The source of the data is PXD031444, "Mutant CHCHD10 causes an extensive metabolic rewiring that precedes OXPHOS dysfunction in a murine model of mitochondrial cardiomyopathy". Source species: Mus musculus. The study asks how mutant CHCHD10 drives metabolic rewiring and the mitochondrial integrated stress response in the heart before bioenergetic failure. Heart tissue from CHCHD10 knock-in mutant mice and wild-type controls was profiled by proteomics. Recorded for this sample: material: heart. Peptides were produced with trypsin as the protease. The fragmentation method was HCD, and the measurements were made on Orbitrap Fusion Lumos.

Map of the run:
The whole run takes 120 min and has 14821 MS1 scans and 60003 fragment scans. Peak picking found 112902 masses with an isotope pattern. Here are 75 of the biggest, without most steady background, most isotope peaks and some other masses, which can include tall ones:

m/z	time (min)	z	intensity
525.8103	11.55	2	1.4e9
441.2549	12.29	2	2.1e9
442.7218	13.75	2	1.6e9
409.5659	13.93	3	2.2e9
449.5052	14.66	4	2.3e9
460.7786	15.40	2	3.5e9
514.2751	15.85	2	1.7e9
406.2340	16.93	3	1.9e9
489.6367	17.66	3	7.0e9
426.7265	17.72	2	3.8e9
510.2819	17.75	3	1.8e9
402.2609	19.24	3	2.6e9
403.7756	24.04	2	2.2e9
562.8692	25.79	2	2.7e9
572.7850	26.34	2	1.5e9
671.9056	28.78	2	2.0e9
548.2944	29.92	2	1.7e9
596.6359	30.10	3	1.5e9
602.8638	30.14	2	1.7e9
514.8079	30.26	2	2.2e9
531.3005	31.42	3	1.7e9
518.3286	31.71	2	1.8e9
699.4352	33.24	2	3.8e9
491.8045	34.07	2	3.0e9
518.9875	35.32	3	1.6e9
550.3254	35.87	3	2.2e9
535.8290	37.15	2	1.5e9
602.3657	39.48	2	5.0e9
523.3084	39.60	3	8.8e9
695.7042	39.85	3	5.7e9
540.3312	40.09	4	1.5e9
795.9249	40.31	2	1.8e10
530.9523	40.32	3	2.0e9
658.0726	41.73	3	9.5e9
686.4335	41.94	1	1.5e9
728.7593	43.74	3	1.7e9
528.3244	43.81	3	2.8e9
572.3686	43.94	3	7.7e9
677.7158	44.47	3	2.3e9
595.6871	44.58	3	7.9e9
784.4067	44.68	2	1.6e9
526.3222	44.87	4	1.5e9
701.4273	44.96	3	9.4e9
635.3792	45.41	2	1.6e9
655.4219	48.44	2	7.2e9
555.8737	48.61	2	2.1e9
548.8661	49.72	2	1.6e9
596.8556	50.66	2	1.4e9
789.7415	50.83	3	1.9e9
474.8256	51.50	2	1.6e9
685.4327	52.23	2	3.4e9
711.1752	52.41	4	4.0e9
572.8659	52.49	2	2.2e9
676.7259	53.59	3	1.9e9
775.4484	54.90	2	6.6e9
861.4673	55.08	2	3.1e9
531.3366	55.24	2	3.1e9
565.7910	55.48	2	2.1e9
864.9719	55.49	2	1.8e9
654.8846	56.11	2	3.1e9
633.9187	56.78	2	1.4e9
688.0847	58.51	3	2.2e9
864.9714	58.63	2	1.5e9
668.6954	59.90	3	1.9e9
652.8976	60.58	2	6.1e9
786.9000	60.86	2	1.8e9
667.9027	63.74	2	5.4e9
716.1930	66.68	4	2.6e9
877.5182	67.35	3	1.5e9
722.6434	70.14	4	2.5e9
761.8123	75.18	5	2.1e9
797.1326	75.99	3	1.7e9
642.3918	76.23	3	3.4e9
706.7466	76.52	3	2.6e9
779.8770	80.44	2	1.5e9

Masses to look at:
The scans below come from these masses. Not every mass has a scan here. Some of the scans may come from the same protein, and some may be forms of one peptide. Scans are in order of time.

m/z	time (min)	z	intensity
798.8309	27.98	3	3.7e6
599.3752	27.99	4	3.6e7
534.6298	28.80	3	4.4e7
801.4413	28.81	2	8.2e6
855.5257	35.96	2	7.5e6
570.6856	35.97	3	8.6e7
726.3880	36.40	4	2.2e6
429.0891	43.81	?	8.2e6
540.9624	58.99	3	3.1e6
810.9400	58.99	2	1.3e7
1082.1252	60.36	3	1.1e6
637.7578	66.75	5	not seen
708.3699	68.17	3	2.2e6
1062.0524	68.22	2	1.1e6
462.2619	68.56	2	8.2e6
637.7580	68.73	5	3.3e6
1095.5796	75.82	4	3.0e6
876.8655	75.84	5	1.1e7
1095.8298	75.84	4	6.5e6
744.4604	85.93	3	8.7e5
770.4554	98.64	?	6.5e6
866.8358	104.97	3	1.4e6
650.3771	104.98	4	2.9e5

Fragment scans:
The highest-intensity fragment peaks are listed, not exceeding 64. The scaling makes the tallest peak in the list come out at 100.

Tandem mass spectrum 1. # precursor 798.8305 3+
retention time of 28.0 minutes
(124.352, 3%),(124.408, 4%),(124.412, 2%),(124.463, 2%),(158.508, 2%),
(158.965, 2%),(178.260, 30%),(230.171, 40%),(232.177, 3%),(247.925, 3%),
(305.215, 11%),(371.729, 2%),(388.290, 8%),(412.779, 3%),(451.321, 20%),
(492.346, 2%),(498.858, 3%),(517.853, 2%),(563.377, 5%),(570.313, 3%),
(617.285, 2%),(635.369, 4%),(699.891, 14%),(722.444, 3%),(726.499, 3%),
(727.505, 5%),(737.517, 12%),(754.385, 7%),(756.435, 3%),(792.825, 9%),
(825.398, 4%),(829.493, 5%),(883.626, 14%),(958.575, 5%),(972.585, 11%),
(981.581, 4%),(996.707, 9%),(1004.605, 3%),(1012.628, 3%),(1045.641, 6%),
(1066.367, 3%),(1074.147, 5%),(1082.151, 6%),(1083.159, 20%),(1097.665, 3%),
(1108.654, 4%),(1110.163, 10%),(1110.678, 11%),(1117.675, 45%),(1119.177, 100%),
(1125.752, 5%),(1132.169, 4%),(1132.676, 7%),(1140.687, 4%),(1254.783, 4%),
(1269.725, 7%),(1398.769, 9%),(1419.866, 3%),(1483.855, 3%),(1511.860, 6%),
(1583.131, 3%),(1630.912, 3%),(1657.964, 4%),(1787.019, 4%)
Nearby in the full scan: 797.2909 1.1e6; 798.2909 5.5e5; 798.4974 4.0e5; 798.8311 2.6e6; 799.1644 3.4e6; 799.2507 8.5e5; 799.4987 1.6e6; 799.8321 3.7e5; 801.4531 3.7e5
Ions assigned: 451.321: y1, 883.626: y2, 996.707: y3, 498.858: y3 2+, 1125.752: y4, 563.377: y4 2+, 1254.783: y5, 1657.964: y9, 829.493: y9 2+, 737.517: b1, 412.779: b2 2+, 1012.628: b4, 1140.687: b5, 1269.725: b6, 635.369: b6 2+, 1398.769: b7, 699.891: b7 2+, 1511.860: b8, 756.435: b8 2+, 972.585: b9 2+, 1483.855: a8, 792.825: parent-H2O 3+, 305.215: intact tag
Putative IDs: {"[+304.2071]-K[+304.2071]SSTQEEIK[+304.2071]K[+304.2071]": "99%"}

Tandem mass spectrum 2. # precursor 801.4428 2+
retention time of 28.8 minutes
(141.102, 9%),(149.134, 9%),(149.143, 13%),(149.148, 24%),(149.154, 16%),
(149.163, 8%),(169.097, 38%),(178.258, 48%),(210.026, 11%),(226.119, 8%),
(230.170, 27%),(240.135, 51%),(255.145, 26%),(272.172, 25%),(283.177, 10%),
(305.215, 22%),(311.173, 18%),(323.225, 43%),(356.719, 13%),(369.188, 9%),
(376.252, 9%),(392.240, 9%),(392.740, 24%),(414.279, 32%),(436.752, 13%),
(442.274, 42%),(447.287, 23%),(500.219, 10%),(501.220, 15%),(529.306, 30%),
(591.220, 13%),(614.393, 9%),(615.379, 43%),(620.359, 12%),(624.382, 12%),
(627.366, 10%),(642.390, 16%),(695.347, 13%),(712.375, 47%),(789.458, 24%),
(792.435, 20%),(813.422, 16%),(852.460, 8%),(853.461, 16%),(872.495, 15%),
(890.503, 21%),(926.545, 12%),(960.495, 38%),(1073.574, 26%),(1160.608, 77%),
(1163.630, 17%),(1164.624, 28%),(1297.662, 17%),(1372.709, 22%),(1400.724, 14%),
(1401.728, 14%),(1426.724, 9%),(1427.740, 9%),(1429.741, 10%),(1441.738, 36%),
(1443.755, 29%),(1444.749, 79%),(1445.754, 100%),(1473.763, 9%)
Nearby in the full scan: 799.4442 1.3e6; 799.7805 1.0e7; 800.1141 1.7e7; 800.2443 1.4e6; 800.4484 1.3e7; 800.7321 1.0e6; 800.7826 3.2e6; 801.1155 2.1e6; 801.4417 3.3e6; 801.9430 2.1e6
Ions assigned: 272.172: y2, 712.375: y6, 813.422: y7, 960.495: y8, 1073.574: y9, 1160.608: y10, 442.274: b1, 529.306: b2, 642.390: b3, 789.458: b4, 890.503: b5, 255.145: y2-NH3, 369.188: y3-NH3, 695.347: y6-NH3, 624.382: b3-H2O, 872.495: b5-H2O, 436.752: b5-H2O 2+, 414.279: a1, 614.393: a3, 792.435: parent-H2O 2+, 305.215: intact tag
Putative IDs: {"[+304.2071]-HSIFTPQTNPR": "99%"}

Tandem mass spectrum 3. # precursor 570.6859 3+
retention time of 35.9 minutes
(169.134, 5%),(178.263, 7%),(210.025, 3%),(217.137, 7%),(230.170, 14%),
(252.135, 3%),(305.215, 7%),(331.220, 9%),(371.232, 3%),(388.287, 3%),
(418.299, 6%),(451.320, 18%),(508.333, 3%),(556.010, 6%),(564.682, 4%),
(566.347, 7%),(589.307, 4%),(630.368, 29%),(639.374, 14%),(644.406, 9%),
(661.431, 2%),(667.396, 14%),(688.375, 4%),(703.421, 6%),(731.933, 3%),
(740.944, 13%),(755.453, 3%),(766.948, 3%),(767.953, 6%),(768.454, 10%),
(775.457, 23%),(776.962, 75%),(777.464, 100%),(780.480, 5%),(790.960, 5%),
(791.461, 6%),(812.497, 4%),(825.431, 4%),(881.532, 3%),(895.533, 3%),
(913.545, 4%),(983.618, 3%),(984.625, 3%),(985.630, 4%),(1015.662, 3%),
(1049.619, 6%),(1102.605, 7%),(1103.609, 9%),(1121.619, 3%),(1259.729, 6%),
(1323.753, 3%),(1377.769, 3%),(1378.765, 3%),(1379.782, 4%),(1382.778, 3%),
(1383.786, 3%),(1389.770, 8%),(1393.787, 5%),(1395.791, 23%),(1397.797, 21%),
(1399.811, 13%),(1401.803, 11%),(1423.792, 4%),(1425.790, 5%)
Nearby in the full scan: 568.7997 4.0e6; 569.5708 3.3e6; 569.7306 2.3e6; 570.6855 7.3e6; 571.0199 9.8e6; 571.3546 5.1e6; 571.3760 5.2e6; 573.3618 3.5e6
Ions assigned: 451.320: y1, 566.347: y2, 667.396: y3, 780.480: y4, 881.532: y5, 1049.619: y7, 418.299: b1, 661.431: b3, 331.220: b3 2+, 1259.729: b9, 630.368: b9 2+, 644.406: b3-NH3, 371.232: b4-NH3 2+, 812.497: b5-NH3, 913.545: b6-NH3, 564.682: parent-H2O 3+, 305.215: intact tag
Putative IDs: {"[+304.2071]-LSRPATITDK[+304.2071]": "99%"}

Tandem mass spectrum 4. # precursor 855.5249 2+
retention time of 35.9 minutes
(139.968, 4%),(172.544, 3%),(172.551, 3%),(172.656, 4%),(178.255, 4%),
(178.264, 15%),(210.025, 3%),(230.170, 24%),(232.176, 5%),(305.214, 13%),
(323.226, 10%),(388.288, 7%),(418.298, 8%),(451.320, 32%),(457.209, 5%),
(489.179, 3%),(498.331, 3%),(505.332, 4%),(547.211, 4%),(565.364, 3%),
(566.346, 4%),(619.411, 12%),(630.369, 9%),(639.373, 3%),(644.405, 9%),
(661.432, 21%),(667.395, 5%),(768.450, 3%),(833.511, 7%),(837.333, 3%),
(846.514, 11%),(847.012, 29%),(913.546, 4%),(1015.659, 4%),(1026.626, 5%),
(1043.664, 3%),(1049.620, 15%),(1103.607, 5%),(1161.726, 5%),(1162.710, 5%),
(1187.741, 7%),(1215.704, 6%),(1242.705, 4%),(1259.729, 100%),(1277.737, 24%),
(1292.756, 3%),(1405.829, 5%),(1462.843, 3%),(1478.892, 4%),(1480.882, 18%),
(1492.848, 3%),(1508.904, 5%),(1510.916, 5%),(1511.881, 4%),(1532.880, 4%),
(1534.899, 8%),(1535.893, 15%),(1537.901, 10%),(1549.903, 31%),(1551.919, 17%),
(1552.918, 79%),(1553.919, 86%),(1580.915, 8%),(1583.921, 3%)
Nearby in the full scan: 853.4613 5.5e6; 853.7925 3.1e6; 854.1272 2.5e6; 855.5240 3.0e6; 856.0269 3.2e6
Same neutral mass as scan 3, at another charge and at about the same time. Shared peaks include scan 3's b1, b3, b9, b9 2+, y1, y2, y3 and y7.
Ions assigned: 451.320: y1, 566.346: y2, 667.395: y3, 1049.620: y7, 1292.756: y9, 418.298: b1, 505.332: b2, 661.432: b3, 1043.664: b7, 1259.729: b9, 630.369: b9 2+, 644.405: b3-NH3, 913.546: b6-NH3, 1026.626: b7-NH3, 1242.705: b9-NH3, 1015.659: a7, 846.514: parent-H2O 2+, 847.012: parent-NH3 2+, 305.214: intact tag
Putative IDs: {"[+304.2071]-LSRPATITDK[+304.2071]": "99%"}

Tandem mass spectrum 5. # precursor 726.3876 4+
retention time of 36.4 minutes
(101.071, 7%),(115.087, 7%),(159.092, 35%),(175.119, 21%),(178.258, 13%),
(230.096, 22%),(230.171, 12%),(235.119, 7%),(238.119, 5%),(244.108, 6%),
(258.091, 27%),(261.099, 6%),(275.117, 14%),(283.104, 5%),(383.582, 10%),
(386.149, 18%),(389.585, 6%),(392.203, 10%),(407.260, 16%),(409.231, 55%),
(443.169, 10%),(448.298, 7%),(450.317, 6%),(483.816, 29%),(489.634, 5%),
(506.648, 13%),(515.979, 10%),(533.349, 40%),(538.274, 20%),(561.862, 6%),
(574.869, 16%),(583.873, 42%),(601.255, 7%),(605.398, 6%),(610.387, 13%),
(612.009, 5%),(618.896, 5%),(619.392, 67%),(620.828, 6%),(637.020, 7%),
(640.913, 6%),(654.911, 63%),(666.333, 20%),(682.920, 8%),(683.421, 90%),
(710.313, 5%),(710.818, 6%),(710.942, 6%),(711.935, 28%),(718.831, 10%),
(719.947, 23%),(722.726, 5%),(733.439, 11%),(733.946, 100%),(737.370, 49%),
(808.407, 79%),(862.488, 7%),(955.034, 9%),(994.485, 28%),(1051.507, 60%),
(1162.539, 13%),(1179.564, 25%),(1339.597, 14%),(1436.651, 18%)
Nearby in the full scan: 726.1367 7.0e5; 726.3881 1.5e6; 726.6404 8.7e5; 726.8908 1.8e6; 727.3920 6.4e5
Ions assigned: 175.119: y1, 409.231: y3, 538.274: y4, 666.333: y5, 737.370: y6, 808.407: y7, 994.485: y8, 1051.507: y9, 1179.564: y10, 1339.597: y11, 1436.651: y12, 718.831: y12 2+, 448.298: b3 2+, 483.816: b4 2+, 533.349: b5 2+, 583.873: b6 2+, 619.392: b7 2+, 654.911: b8 2+, 683.421: b9 2+, 733.946: b10 2+, 862.488: b12 2+, 955.034: b14 2+, 392.203: y3-NH3, 1162.539: y10-NH3, 710.313: y12-NH3 2+, 574.869: b6-H2O 2+, 610.387: b7-H2O 2+, 230.096: int(PC[+57.0215]-CO), 235.119: int(PH), 244.108: int(GW), 258.091: int(PC[+57.0215]), 386.149: int(PC[+57.0215]Q), 443.169: int(PC[+57.0215]QG), 605.398: int(K[+304.2071]TA), 101.071: Q immonium, 159.092: W immonium, 710.818: y12-NH3 2+ isotope
Putative IDs: {"[+304.2071]-GK[+304.2071]TAVTAAGTPC[+57.0215]QGWAAQEPHR": "99%"}

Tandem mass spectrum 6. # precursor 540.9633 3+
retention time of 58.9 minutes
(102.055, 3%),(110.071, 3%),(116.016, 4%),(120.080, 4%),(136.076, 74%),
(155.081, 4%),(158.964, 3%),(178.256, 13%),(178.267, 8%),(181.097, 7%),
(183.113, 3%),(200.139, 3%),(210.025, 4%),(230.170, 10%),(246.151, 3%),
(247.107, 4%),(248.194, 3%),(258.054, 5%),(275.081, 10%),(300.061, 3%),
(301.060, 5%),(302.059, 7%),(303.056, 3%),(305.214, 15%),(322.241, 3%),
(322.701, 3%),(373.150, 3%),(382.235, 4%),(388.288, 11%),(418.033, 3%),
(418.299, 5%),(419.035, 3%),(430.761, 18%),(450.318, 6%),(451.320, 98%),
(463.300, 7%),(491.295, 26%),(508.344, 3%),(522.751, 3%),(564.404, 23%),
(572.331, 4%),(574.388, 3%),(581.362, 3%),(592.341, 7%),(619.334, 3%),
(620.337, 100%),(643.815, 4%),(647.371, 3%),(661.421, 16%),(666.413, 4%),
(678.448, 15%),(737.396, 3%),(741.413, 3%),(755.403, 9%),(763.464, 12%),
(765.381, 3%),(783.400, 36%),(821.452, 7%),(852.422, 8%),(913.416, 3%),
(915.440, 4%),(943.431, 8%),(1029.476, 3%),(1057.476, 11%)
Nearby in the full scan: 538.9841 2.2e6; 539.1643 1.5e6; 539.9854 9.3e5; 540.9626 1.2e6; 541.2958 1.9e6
Ions assigned: 451.320: y1, 564.404: y2, 678.448: y3, 491.295: b1, 620.337: b2, 783.400: b3, 943.431: b4, 1057.476: b5, 661.421: y3-NH3, 821.452: y4-NH3, 463.300: a1, 592.341: a2, 755.403: a3, 915.440: a4, 1029.476: a5, 275.081: int(C[+57.0215]N), 102.055: E immonium, 136.076: Y immonium, 305.214: intact tag
Putative IDs: {"[+304.2071]-WEYC[+57.0215]NLK[+304.2071]": "99%"}

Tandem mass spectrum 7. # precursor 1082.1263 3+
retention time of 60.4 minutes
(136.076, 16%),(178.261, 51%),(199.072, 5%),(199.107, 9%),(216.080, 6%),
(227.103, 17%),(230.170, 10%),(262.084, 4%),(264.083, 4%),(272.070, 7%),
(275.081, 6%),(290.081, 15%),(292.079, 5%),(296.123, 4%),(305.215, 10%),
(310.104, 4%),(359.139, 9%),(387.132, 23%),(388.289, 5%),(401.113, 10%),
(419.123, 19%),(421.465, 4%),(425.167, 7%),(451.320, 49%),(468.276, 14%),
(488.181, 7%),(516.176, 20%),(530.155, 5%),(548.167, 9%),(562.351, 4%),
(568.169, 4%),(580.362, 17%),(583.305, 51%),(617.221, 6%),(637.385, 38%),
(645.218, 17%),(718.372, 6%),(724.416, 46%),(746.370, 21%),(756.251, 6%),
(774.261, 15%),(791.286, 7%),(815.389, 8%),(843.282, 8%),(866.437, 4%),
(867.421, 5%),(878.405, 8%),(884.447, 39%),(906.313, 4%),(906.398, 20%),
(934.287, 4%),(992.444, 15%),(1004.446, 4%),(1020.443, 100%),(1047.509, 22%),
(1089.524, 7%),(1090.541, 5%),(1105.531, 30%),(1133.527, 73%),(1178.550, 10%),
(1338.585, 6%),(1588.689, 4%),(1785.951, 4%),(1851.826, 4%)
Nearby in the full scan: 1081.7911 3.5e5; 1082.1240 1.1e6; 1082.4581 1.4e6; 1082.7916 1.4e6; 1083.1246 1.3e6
Ions assigned: 451.320: y1, 580.362: y2, 637.385: y3, 724.416: y4, 884.447: y5, 1047.509: y6, 1178.550: y7, 1338.585: y8, 468.276: b1, 583.305: b2, 746.370: b3, 906.398: b4, 1020.443: b5, 1133.527: b6, 562.351: y2-H2O, 866.437: y5-H2O, 867.421: y5-NH3, 718.372: a3, 878.405: a4, 992.444: a5, 1105.531: a6, 199.107: int(PE-CO), 227.103: int(PE), 262.084: int(EC[+57.0215]-CO), 264.083: int(C[+57.0215]M-CO), 272.070: int(EC[+57.0215]-H2O), 275.081: int(C[+57.0215]N), 290.081: int(EC[+57.0215]), 292.079: int(C[+57.0215]M), 387.132: int(PEC[+57.0215]), 401.113: int(EC[+57.0215]E-H2O), 419.123: int(EC[+57.0215]E), 516.176: int(PEC[+57.0215]E), 548.167: int(EC[+57.0215]EE), 645.218: int(PEC[+57.0215]EE), 774.261: int(PEC[+57.0215]EEE), 136.076: Y immonium, 305.215: intact tag
Putative IDs: {"[+304.2071]-YDYC[+57.0215]NIPEC[+57.0215]EEEC[+57.0215]MYC[+57.0215]SGEK[+304.2071]": "99%"}

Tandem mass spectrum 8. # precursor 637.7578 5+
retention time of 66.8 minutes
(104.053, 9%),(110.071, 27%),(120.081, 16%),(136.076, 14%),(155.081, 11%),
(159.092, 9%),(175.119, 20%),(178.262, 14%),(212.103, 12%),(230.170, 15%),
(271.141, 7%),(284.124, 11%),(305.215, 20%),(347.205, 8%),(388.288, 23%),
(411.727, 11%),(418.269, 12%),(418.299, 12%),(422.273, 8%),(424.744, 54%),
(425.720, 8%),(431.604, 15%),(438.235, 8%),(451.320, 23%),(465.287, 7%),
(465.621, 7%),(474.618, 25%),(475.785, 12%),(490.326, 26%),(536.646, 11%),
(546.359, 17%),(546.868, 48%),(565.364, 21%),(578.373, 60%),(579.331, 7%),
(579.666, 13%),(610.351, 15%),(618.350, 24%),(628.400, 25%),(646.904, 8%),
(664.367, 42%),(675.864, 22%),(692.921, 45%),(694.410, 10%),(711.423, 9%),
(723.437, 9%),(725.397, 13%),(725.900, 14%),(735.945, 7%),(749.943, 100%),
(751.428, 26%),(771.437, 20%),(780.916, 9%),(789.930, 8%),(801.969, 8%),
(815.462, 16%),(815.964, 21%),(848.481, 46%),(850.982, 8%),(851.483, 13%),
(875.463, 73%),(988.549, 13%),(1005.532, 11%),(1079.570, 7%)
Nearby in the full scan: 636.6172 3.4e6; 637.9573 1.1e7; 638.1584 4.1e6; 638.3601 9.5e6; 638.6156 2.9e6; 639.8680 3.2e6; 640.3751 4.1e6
Ions assigned: 175.119: y1, 418.269: y4 2+, 475.785: y5 2+, 618.350: y8 2+, 675.864: y9 2+, 725.397: y10 2+, 610.351: b3, 723.437: b4, 578.373: b5 2+, 646.904: b6 2+, 431.604: b6 3+, 711.423: b7 2+, 474.618: b7 3+, 536.646: b8 3+, 579.331: b9 3+, 780.916: y11-NH3 2+, 110.071: H immonium, 120.081: F immonium, 159.092: W immonium, 305.215: intact tag, 579.666: b9 3+ isotope, 725.900: y10 2+ isotope
Putative IDs: {"[+304.2071]-FTGIK[+304.2071]HEWQVN[+0.9840]GLDDIK[+304.2071]DR": "98%"}

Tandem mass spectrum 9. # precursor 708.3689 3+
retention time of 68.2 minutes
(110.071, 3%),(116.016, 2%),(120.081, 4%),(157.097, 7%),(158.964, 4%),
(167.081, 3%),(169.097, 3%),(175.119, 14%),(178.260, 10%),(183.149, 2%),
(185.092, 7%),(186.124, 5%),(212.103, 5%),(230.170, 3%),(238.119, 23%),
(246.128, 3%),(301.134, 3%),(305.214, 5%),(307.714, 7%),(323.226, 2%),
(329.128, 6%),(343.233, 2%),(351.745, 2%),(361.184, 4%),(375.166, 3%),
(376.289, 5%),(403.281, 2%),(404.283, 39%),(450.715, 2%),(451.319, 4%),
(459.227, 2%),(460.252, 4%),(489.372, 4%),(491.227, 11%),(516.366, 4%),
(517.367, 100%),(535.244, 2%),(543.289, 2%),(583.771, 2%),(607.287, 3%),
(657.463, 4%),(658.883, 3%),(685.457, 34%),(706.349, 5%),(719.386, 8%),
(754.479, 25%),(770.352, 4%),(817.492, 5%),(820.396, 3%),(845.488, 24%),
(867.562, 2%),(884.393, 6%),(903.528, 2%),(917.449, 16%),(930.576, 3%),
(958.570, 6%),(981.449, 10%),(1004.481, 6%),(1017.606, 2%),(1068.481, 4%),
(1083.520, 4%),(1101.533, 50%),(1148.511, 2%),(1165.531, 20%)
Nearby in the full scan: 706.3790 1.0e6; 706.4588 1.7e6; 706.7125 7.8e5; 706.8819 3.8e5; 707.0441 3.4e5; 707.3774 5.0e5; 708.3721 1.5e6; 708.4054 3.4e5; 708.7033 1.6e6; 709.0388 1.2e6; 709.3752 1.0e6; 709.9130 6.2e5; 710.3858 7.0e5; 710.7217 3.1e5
Ions assigned: 175.119: y1, 361.184: y3, 460.252: y4, 607.287: y5, 770.352: y6, 884.393: y7, 981.449: y8, 491.227: y8 2+, 1068.481: y9, 1165.531: y10, 404.283: b1, 517.367: b2, 685.457: b4, 845.488: b5, 958.570: b6, 543.289: y5-CH4SO, 706.349: y6-CH4SO, 820.396: y7-CH4SO, 917.449: y8-CH4SO, 459.227: y8-CH4SO 2+, 1004.481: y9-CH4SO, 1101.533: y10-CH4SO, 1148.511: y10-NH3, 376.289: a1, 489.372: a2, 657.463: a4, 817.492: a5, 930.576: a6, 157.097: int(PS-CO), 167.081: int(PS-H2O), 169.097: int(PA), 185.092: int(PS), 212.103: int(PN), 329.128: int(PAC[+57.0215]), 375.166: int(PNY), 305.214: intact tag
Putative IDs: {"[+304.2071]-VIPAC[+57.0215]LPSPNYM[+15.9949]VADR": "99%"}

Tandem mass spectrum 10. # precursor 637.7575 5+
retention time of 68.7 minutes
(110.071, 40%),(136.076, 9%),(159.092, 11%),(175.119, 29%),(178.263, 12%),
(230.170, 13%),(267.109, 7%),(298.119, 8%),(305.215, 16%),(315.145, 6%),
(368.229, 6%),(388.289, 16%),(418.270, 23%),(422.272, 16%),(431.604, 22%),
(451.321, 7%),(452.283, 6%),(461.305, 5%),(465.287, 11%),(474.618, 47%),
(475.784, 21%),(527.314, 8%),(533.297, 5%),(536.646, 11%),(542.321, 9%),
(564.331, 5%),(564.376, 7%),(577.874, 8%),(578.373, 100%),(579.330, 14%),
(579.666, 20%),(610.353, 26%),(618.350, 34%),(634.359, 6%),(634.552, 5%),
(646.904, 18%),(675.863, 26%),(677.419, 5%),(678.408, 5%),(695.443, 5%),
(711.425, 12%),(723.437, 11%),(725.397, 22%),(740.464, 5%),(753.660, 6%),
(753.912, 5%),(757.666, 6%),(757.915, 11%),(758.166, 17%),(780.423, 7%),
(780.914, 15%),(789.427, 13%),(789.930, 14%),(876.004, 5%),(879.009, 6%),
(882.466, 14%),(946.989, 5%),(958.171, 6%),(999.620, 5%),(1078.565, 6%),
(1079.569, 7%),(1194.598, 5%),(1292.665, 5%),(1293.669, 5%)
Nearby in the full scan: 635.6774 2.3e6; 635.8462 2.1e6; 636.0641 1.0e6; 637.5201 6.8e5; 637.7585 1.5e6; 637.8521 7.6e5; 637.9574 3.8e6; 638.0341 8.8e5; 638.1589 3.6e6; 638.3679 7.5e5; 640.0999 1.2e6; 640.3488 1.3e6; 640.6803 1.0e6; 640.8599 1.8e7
The same precursor as scan 8, but 2 min later. Shared peaks include that scan's b8 3+, b9 3+, y1, y4 2+, y5 2+, y8 2+, y9 2+ and y10 2+.
Ions assigned: 175.119: y1, 418.270: y4 2+, 475.784: y5 2+, 533.297: y6 2+, 618.350: y8 2+, 675.863: y9 2+, 725.397: y10 2+, 789.427: y11 2+, 882.466: y12 2+, 946.989: y13 2+, 452.283: b1, 610.353: b3, 723.437: b4, 578.373: b5 2+, 646.904: b6 2+, 431.604: b6 3+, 711.425: b7 2+, 474.618: b7 3+, 536.646: b8 3+, 579.330: b9 3+, 780.423: y11-H2O 2+, 780.914: y11-NH3 2+, 695.443: a4, 634.359: parent-NH3 5+, 267.109: int(HE), 315.145: int(WQ), 110.071: H immonium, 159.092: W immonium, 305.215: intact tag, 579.666: b9 3+ isotope, 789.930: y11 2+ isotope
Putative IDs: {"[+304.2071]-FTGIK[+304.2071]HEWQVN[+0.9840]GLDDIK[+304.2071]DR": "98%"}

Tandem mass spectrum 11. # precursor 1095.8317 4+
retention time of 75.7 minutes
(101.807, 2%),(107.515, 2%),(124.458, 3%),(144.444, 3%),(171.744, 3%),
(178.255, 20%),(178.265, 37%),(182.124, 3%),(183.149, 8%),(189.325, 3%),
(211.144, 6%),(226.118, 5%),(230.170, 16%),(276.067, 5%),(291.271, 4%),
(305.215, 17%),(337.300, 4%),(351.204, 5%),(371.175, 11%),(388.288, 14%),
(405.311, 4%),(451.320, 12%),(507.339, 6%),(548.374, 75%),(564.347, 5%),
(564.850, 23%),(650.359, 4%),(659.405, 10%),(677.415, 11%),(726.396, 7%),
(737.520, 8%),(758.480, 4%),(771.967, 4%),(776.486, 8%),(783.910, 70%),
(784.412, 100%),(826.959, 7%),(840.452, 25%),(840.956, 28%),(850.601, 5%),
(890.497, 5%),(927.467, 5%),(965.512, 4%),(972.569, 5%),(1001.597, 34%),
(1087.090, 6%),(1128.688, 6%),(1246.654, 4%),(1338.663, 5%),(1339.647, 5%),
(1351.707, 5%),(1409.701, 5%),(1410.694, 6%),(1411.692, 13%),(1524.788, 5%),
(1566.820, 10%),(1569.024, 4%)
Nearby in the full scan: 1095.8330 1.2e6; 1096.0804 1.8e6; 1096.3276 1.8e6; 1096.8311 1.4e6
Ions assigned: 451.320: y1, 548.374: y2, 677.415: y3, 776.486: y4, 1001.597: y6, 890.497: y10 2+, 737.520: b1, 850.601: b2, 507.339: b3 2+, 1128.688: b4, 564.850: b4 2+, 726.396: b6 2+, 1566.820: b7, 783.910: b7 2+, 840.452: b8 2+, 659.405: y3-H2O, 758.480: y4-H2O, 183.149: int(IP-CO), 211.144: int(IP), 226.118: int(PQ), 276.067: int(C[+57.0215]D), 371.175: int(PLC[+57.0215]), 650.359: int(C[+57.0215]GK[+304.2071]), 305.215: intact tag, 784.412: b7 2+ isotope, 840.956: b8 2+ isotope
Putative IDs: {"[+304.2071]-K[+304.2071]LYDYC[+57.0215]DIPLC[+57.0215]ASASSFEC[+57.0215]GK[+304.2071]PQVEPK[+304.2071] selected as M+1": "99%"}

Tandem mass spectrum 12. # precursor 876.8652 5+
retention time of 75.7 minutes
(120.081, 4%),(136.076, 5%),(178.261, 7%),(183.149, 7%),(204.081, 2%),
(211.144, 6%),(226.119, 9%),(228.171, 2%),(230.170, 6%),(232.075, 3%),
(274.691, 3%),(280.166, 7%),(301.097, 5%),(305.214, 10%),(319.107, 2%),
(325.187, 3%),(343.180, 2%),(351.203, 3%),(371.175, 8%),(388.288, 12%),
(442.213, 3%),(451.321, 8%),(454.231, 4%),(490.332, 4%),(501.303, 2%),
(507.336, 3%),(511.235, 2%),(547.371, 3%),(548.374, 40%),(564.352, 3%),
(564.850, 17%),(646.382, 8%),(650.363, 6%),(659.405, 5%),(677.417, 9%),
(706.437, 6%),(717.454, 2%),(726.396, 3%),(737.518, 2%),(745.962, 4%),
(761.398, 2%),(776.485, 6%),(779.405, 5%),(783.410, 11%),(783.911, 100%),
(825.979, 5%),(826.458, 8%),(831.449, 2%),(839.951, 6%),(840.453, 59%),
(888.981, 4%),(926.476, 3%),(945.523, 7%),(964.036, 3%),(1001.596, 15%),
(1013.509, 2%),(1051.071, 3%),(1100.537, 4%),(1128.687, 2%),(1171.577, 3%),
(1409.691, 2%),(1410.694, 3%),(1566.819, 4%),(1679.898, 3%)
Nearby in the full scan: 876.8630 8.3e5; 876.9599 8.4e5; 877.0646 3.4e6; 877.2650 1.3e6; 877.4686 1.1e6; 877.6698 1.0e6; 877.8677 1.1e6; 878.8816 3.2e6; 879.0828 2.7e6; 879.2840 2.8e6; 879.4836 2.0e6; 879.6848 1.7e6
Ions assigned: 451.321: y1, 548.374: y2, 274.691: y2 2+, 677.417: y3, 776.485: y4, 1001.596: y6, 501.303: y6 2+, 717.454: y7 2+, 745.962: y8 2+, 825.979: y9 2+, 964.036: y11 2+, 1051.071: y13 2+, 737.518: b1, 507.336: b3 2+, 1128.687: b4, 564.850: b4 2+, 646.382: b5 2+, 726.396: b6 2+, 1566.819: b7, 783.911: b7 2+, 1679.898: b8, 840.453: b8 2+, 888.981: b9 2+, 945.523: b10 2+, 659.405: y3-H2O, 831.449: b8-H2O 2+, 183.149: int(IP-CO), 204.081: int(C[+57.0215]A-CO), 211.144: int(IP), 226.119: int(PQ), 232.075: int(C[+57.0215]A), 301.097: int(C[+57.0215]AS-H2O), 319.107: int(C[+57.0215]AS), 325.187: int(PQV), 371.175: int(PLC[+57.0215]), 442.213: int(PLC[+57.0215]A), 454.231: int(PQVE), 490.332: int(GK[+304.2071]), 650.363: int(C[+57.0215]GK[+304.2071]), 779.405: int(EC[+57.0215]GK[+304.2071]), 120.081: F immonium, 136.076: Y immonium, 305.214: intact tag
Putative IDs: {"[+304.2071]-K[+304.2071]LYDYC[+57.0215]DIPLC[+57.0215]ASASSFEC[+57.0215]GK[+304.2071]PQVEPK[+304.2071] selected as M+1": "99%"}

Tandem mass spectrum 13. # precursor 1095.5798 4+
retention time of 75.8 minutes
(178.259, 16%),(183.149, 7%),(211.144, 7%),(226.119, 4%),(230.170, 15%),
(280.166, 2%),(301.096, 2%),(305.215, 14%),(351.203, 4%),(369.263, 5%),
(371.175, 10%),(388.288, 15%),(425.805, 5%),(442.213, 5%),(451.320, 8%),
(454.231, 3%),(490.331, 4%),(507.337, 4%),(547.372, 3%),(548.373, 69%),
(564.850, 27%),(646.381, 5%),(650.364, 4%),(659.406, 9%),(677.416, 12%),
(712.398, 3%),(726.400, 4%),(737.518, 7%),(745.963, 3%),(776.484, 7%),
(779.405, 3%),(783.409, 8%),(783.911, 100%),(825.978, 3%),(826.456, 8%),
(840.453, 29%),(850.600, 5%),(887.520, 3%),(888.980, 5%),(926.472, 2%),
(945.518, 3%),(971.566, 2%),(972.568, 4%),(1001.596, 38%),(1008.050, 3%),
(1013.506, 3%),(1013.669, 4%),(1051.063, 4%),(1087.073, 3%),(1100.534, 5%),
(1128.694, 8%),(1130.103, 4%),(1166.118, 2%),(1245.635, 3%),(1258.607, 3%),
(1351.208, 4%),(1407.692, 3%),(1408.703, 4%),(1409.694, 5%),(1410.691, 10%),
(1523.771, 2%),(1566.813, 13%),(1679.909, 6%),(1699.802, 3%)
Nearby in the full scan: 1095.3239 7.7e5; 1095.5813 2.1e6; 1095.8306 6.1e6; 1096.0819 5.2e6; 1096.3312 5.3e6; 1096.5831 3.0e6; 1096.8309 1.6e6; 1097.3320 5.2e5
Ions assigned: 451.320: y1, 548.373: y2, 677.416: y3, 776.484: y4, 1001.596: y6, 745.963: y8 2+, 825.978: y9 2+, 1051.063: y13 2+, 1130.103: y15 2+, 1245.635: y17 2+, 737.518: b1, 369.263: b1 2+, 850.600: b2, 425.805: b2 2+, 1013.669: b3, 507.337: b3 2+, 1128.694: b4, 564.850: b4 2+, 646.381: b5 2+, 726.400: b6 2+, 1566.813: b7, 783.911: b7 2+, 1679.909: b8, 840.453: b8 2+, 888.980: b9 2+, 945.518: b10 2+, 659.406: y3-H2O, 887.520: y5-NH3, 183.149: int(IP-CO), 211.144: int(IP), 226.119: int(PQ), 371.175: int(PLC[+57.0215]), 442.213: int(PLC[+57.0215]A), 454.231: int(PQVE), 490.331: int(GK[+304.2071]), 650.364: int(C[+57.0215]GK[+304.2071]), 779.405: int(EC[+57.0215]GK[+304.2071]), 305.215: intact tag
Putative IDs: {"[+304.2071]-K[+304.2071]LYDYC[+57.0215]DIPLC[+57.0215]ASASSFEC[+57.0215]GK[+304.2071]PQVEPK[+304.2071]": "99%"}

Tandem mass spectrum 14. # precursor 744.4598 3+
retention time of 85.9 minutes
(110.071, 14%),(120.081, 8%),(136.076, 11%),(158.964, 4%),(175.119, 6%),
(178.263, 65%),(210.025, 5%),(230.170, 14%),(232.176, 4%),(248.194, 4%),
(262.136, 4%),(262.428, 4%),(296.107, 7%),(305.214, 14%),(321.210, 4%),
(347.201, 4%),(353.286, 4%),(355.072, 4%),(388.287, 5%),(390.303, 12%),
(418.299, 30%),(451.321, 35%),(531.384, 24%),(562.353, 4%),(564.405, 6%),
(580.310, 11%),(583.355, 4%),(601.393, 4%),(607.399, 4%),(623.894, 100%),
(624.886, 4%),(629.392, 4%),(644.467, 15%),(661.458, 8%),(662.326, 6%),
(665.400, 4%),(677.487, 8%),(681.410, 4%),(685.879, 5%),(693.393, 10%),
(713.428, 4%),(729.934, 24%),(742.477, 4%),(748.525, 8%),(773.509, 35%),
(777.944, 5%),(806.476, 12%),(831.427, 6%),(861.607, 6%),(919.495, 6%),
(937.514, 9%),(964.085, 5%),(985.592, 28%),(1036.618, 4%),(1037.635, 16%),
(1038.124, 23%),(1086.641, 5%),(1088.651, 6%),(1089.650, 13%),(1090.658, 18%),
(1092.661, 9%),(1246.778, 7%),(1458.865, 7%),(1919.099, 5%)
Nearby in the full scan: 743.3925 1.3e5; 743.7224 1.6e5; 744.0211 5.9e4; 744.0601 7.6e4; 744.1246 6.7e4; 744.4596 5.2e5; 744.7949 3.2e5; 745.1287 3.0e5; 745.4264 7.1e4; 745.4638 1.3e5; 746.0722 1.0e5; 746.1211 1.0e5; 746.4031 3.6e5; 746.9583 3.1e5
Ions assigned: 451.321: y1, 564.405: y2, 677.487: y3, 748.525: y4, 861.607: y5, 1246.778: y8, 623.894: y8 2+, 681.410: y9 2+, 1458.865: y10, 729.934: y10 2+, 418.299: b1, 531.384: b2, 644.467: b3, 773.509: b4, 985.592: b6, 685.879: b9 2+, 777.944: b11 2+, 390.303: a1, 305.214: intact tag
Putative IDs: {"[+304.2071]-LILEPN[+0.9840]NRDIALLK[+304.2071]": "99%"}

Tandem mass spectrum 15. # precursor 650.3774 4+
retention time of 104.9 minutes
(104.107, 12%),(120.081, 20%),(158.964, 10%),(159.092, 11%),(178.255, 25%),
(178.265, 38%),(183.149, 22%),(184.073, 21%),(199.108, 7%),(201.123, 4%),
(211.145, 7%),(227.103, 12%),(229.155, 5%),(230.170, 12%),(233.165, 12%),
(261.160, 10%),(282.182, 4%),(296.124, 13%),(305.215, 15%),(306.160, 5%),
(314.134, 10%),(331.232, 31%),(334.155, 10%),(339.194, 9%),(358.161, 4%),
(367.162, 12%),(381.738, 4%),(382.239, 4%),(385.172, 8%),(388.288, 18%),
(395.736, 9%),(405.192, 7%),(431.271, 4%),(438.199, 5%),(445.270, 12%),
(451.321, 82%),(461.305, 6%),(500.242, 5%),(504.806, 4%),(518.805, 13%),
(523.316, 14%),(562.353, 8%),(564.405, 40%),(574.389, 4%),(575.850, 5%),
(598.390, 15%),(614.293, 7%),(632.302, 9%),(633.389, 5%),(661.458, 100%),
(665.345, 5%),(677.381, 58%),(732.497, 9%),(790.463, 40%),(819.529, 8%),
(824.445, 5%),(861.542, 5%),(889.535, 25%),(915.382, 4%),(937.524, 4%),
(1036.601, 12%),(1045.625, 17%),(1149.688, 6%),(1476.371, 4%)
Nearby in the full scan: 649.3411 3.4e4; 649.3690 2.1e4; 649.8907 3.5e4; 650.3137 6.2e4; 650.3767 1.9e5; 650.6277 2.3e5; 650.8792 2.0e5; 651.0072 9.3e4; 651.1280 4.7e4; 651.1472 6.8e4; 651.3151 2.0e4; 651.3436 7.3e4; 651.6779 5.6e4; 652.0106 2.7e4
Ions assigned: 451.321: y1, 564.405: y2, 661.458: y3, 331.232: y3 2+, 732.497: y4, 819.529: y5, 1045.625: y7, 523.316: y7 2+, 562.353: b2, 677.381: b3, 339.194: b3 2+, 790.463: b4, 395.736: b4 2+, 889.535: b5, 445.270: b5 2+, 1036.601: b6, 518.805: b6 2+, 1149.688: b7, 861.542: a5, 183.149: int(PL-CO), 199.108: int(PE-CO), 211.145: int(PL), 227.103: int(PE), 233.165: int(FI-CO), 261.160: int(FI), 282.182: int(APL), 296.124: int(PES-H2O), 306.160: int(FW-CO), 314.134: int(PES), 334.155: int(FW), 358.161: int(EDL), 385.172: int(APES), 405.192: int(FWA), 120.081: F immonium, 159.092: W immonium, 305.215: intact tag
Putative IDs: {"K[+304.2071]EDLVFIFWAPESAPLK[+304.2071]": "95%"}

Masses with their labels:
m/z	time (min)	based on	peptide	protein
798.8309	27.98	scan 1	[+304.2071]-K[+304.2071]SSTQEEIK[+304.2071]K[+304.2071]	Cfl2
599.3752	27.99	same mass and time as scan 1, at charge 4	[+304.2071]-K[+304.2071]SSTQEEIK[+304.2071]K[+304.2071]	Cfl2
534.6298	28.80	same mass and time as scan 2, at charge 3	[+304.2071]-HSIFTPQTNPR	Plg
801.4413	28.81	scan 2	[+304.2071]-HSIFTPQTNPR	Plg
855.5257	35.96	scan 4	[+304.2071]-LSRPATITDK[+304.2071]	Plg
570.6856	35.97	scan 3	[+304.2071]-LSRPATITDK[+304.2071]	Plg
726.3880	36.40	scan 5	[+304.2071]-GK[+304.2071]TAVTAAGTPC[+57.0215]QGWAAQEPHR	Plg
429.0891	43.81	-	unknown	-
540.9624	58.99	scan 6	[+304.2071]-WEYC[+57.0215]NLK[+304.2071]	Plg
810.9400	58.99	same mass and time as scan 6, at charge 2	[+304.2071]-WEYC[+57.0215]NLK[+304.2071]	Plg
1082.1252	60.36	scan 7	[+304.2071]-YDYC[+57.0215]NIPEC[+57.0215]EEEC[+57.0215]MYC[+57.0215]SGEK[+304.2071]	Plg
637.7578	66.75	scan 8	[+304.2071]-FTGIK[+304.2071]HEWQVN[+0.9840]GLDDIK[+304.2071]DR	Cfl2
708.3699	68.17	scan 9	[+304.2071]-VIPAC[+57.0215]LPSPNYM[+15.9949]VADR	Plg
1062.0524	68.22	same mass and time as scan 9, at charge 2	[+304.2071]-VIPAC[+57.0215]LPSPNYM[+15.9949]VADR	Plg
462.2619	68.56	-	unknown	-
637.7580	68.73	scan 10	[+304.2071]-FTGIK[+304.2071]HEWQVN[+0.9840]GLDDIK[+304.2071]DR	Cfl2
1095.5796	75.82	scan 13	[+304.2071]-K[+304.2071]LYDYC[+57.0215]DIPLC[+57.0215]ASASSFEC[+57.0215]GK[+304.2071]PQVEPK[+304.2071]	Plg
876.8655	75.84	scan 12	[+304.2071]-K[+304.2071]LYDYC[+57.0215]DIPLC[+57.0215]ASASSFEC[+57.0215]GK[+304.2071]PQVEPK[+304.2071] selected as M+1	Plg
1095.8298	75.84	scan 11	[+304.2071]-K[+304.2071]LYDYC[+57.0215]DIPLC[+57.0215]ASASSFEC[+57.0215]GK[+304.2071]PQVEPK[+304.2071] selected as M+1	Plg
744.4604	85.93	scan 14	[+304.2071]-LILEPN[+0.9840]NRDIALLK[+304.2071]	Plg
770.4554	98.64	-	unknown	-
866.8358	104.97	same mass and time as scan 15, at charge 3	K[+304.2071]EDLVFIFWAPESAPLK[+304.2071]	Cfl2
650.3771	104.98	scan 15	K[+304.2071]EDLVFIFWAPESAPLK[+304.2071]	Cfl2

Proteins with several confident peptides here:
- Scans 1, 8, 10 and 15: 3 peptides of Cofilin-2 (Cfl2, P45591). These scans cover residues 22-31, 96-112 and 128-146 of its 166 residues.
- Scans 2, 3, 4, 5, 6, 7, 9, 11, 12, 13 and 14: 8 peptides of Plasminogen (Plg, P20918). These scans cover residues 173-192, 446-452, 491-523, 550-576 and 659-698 of its 812 residues.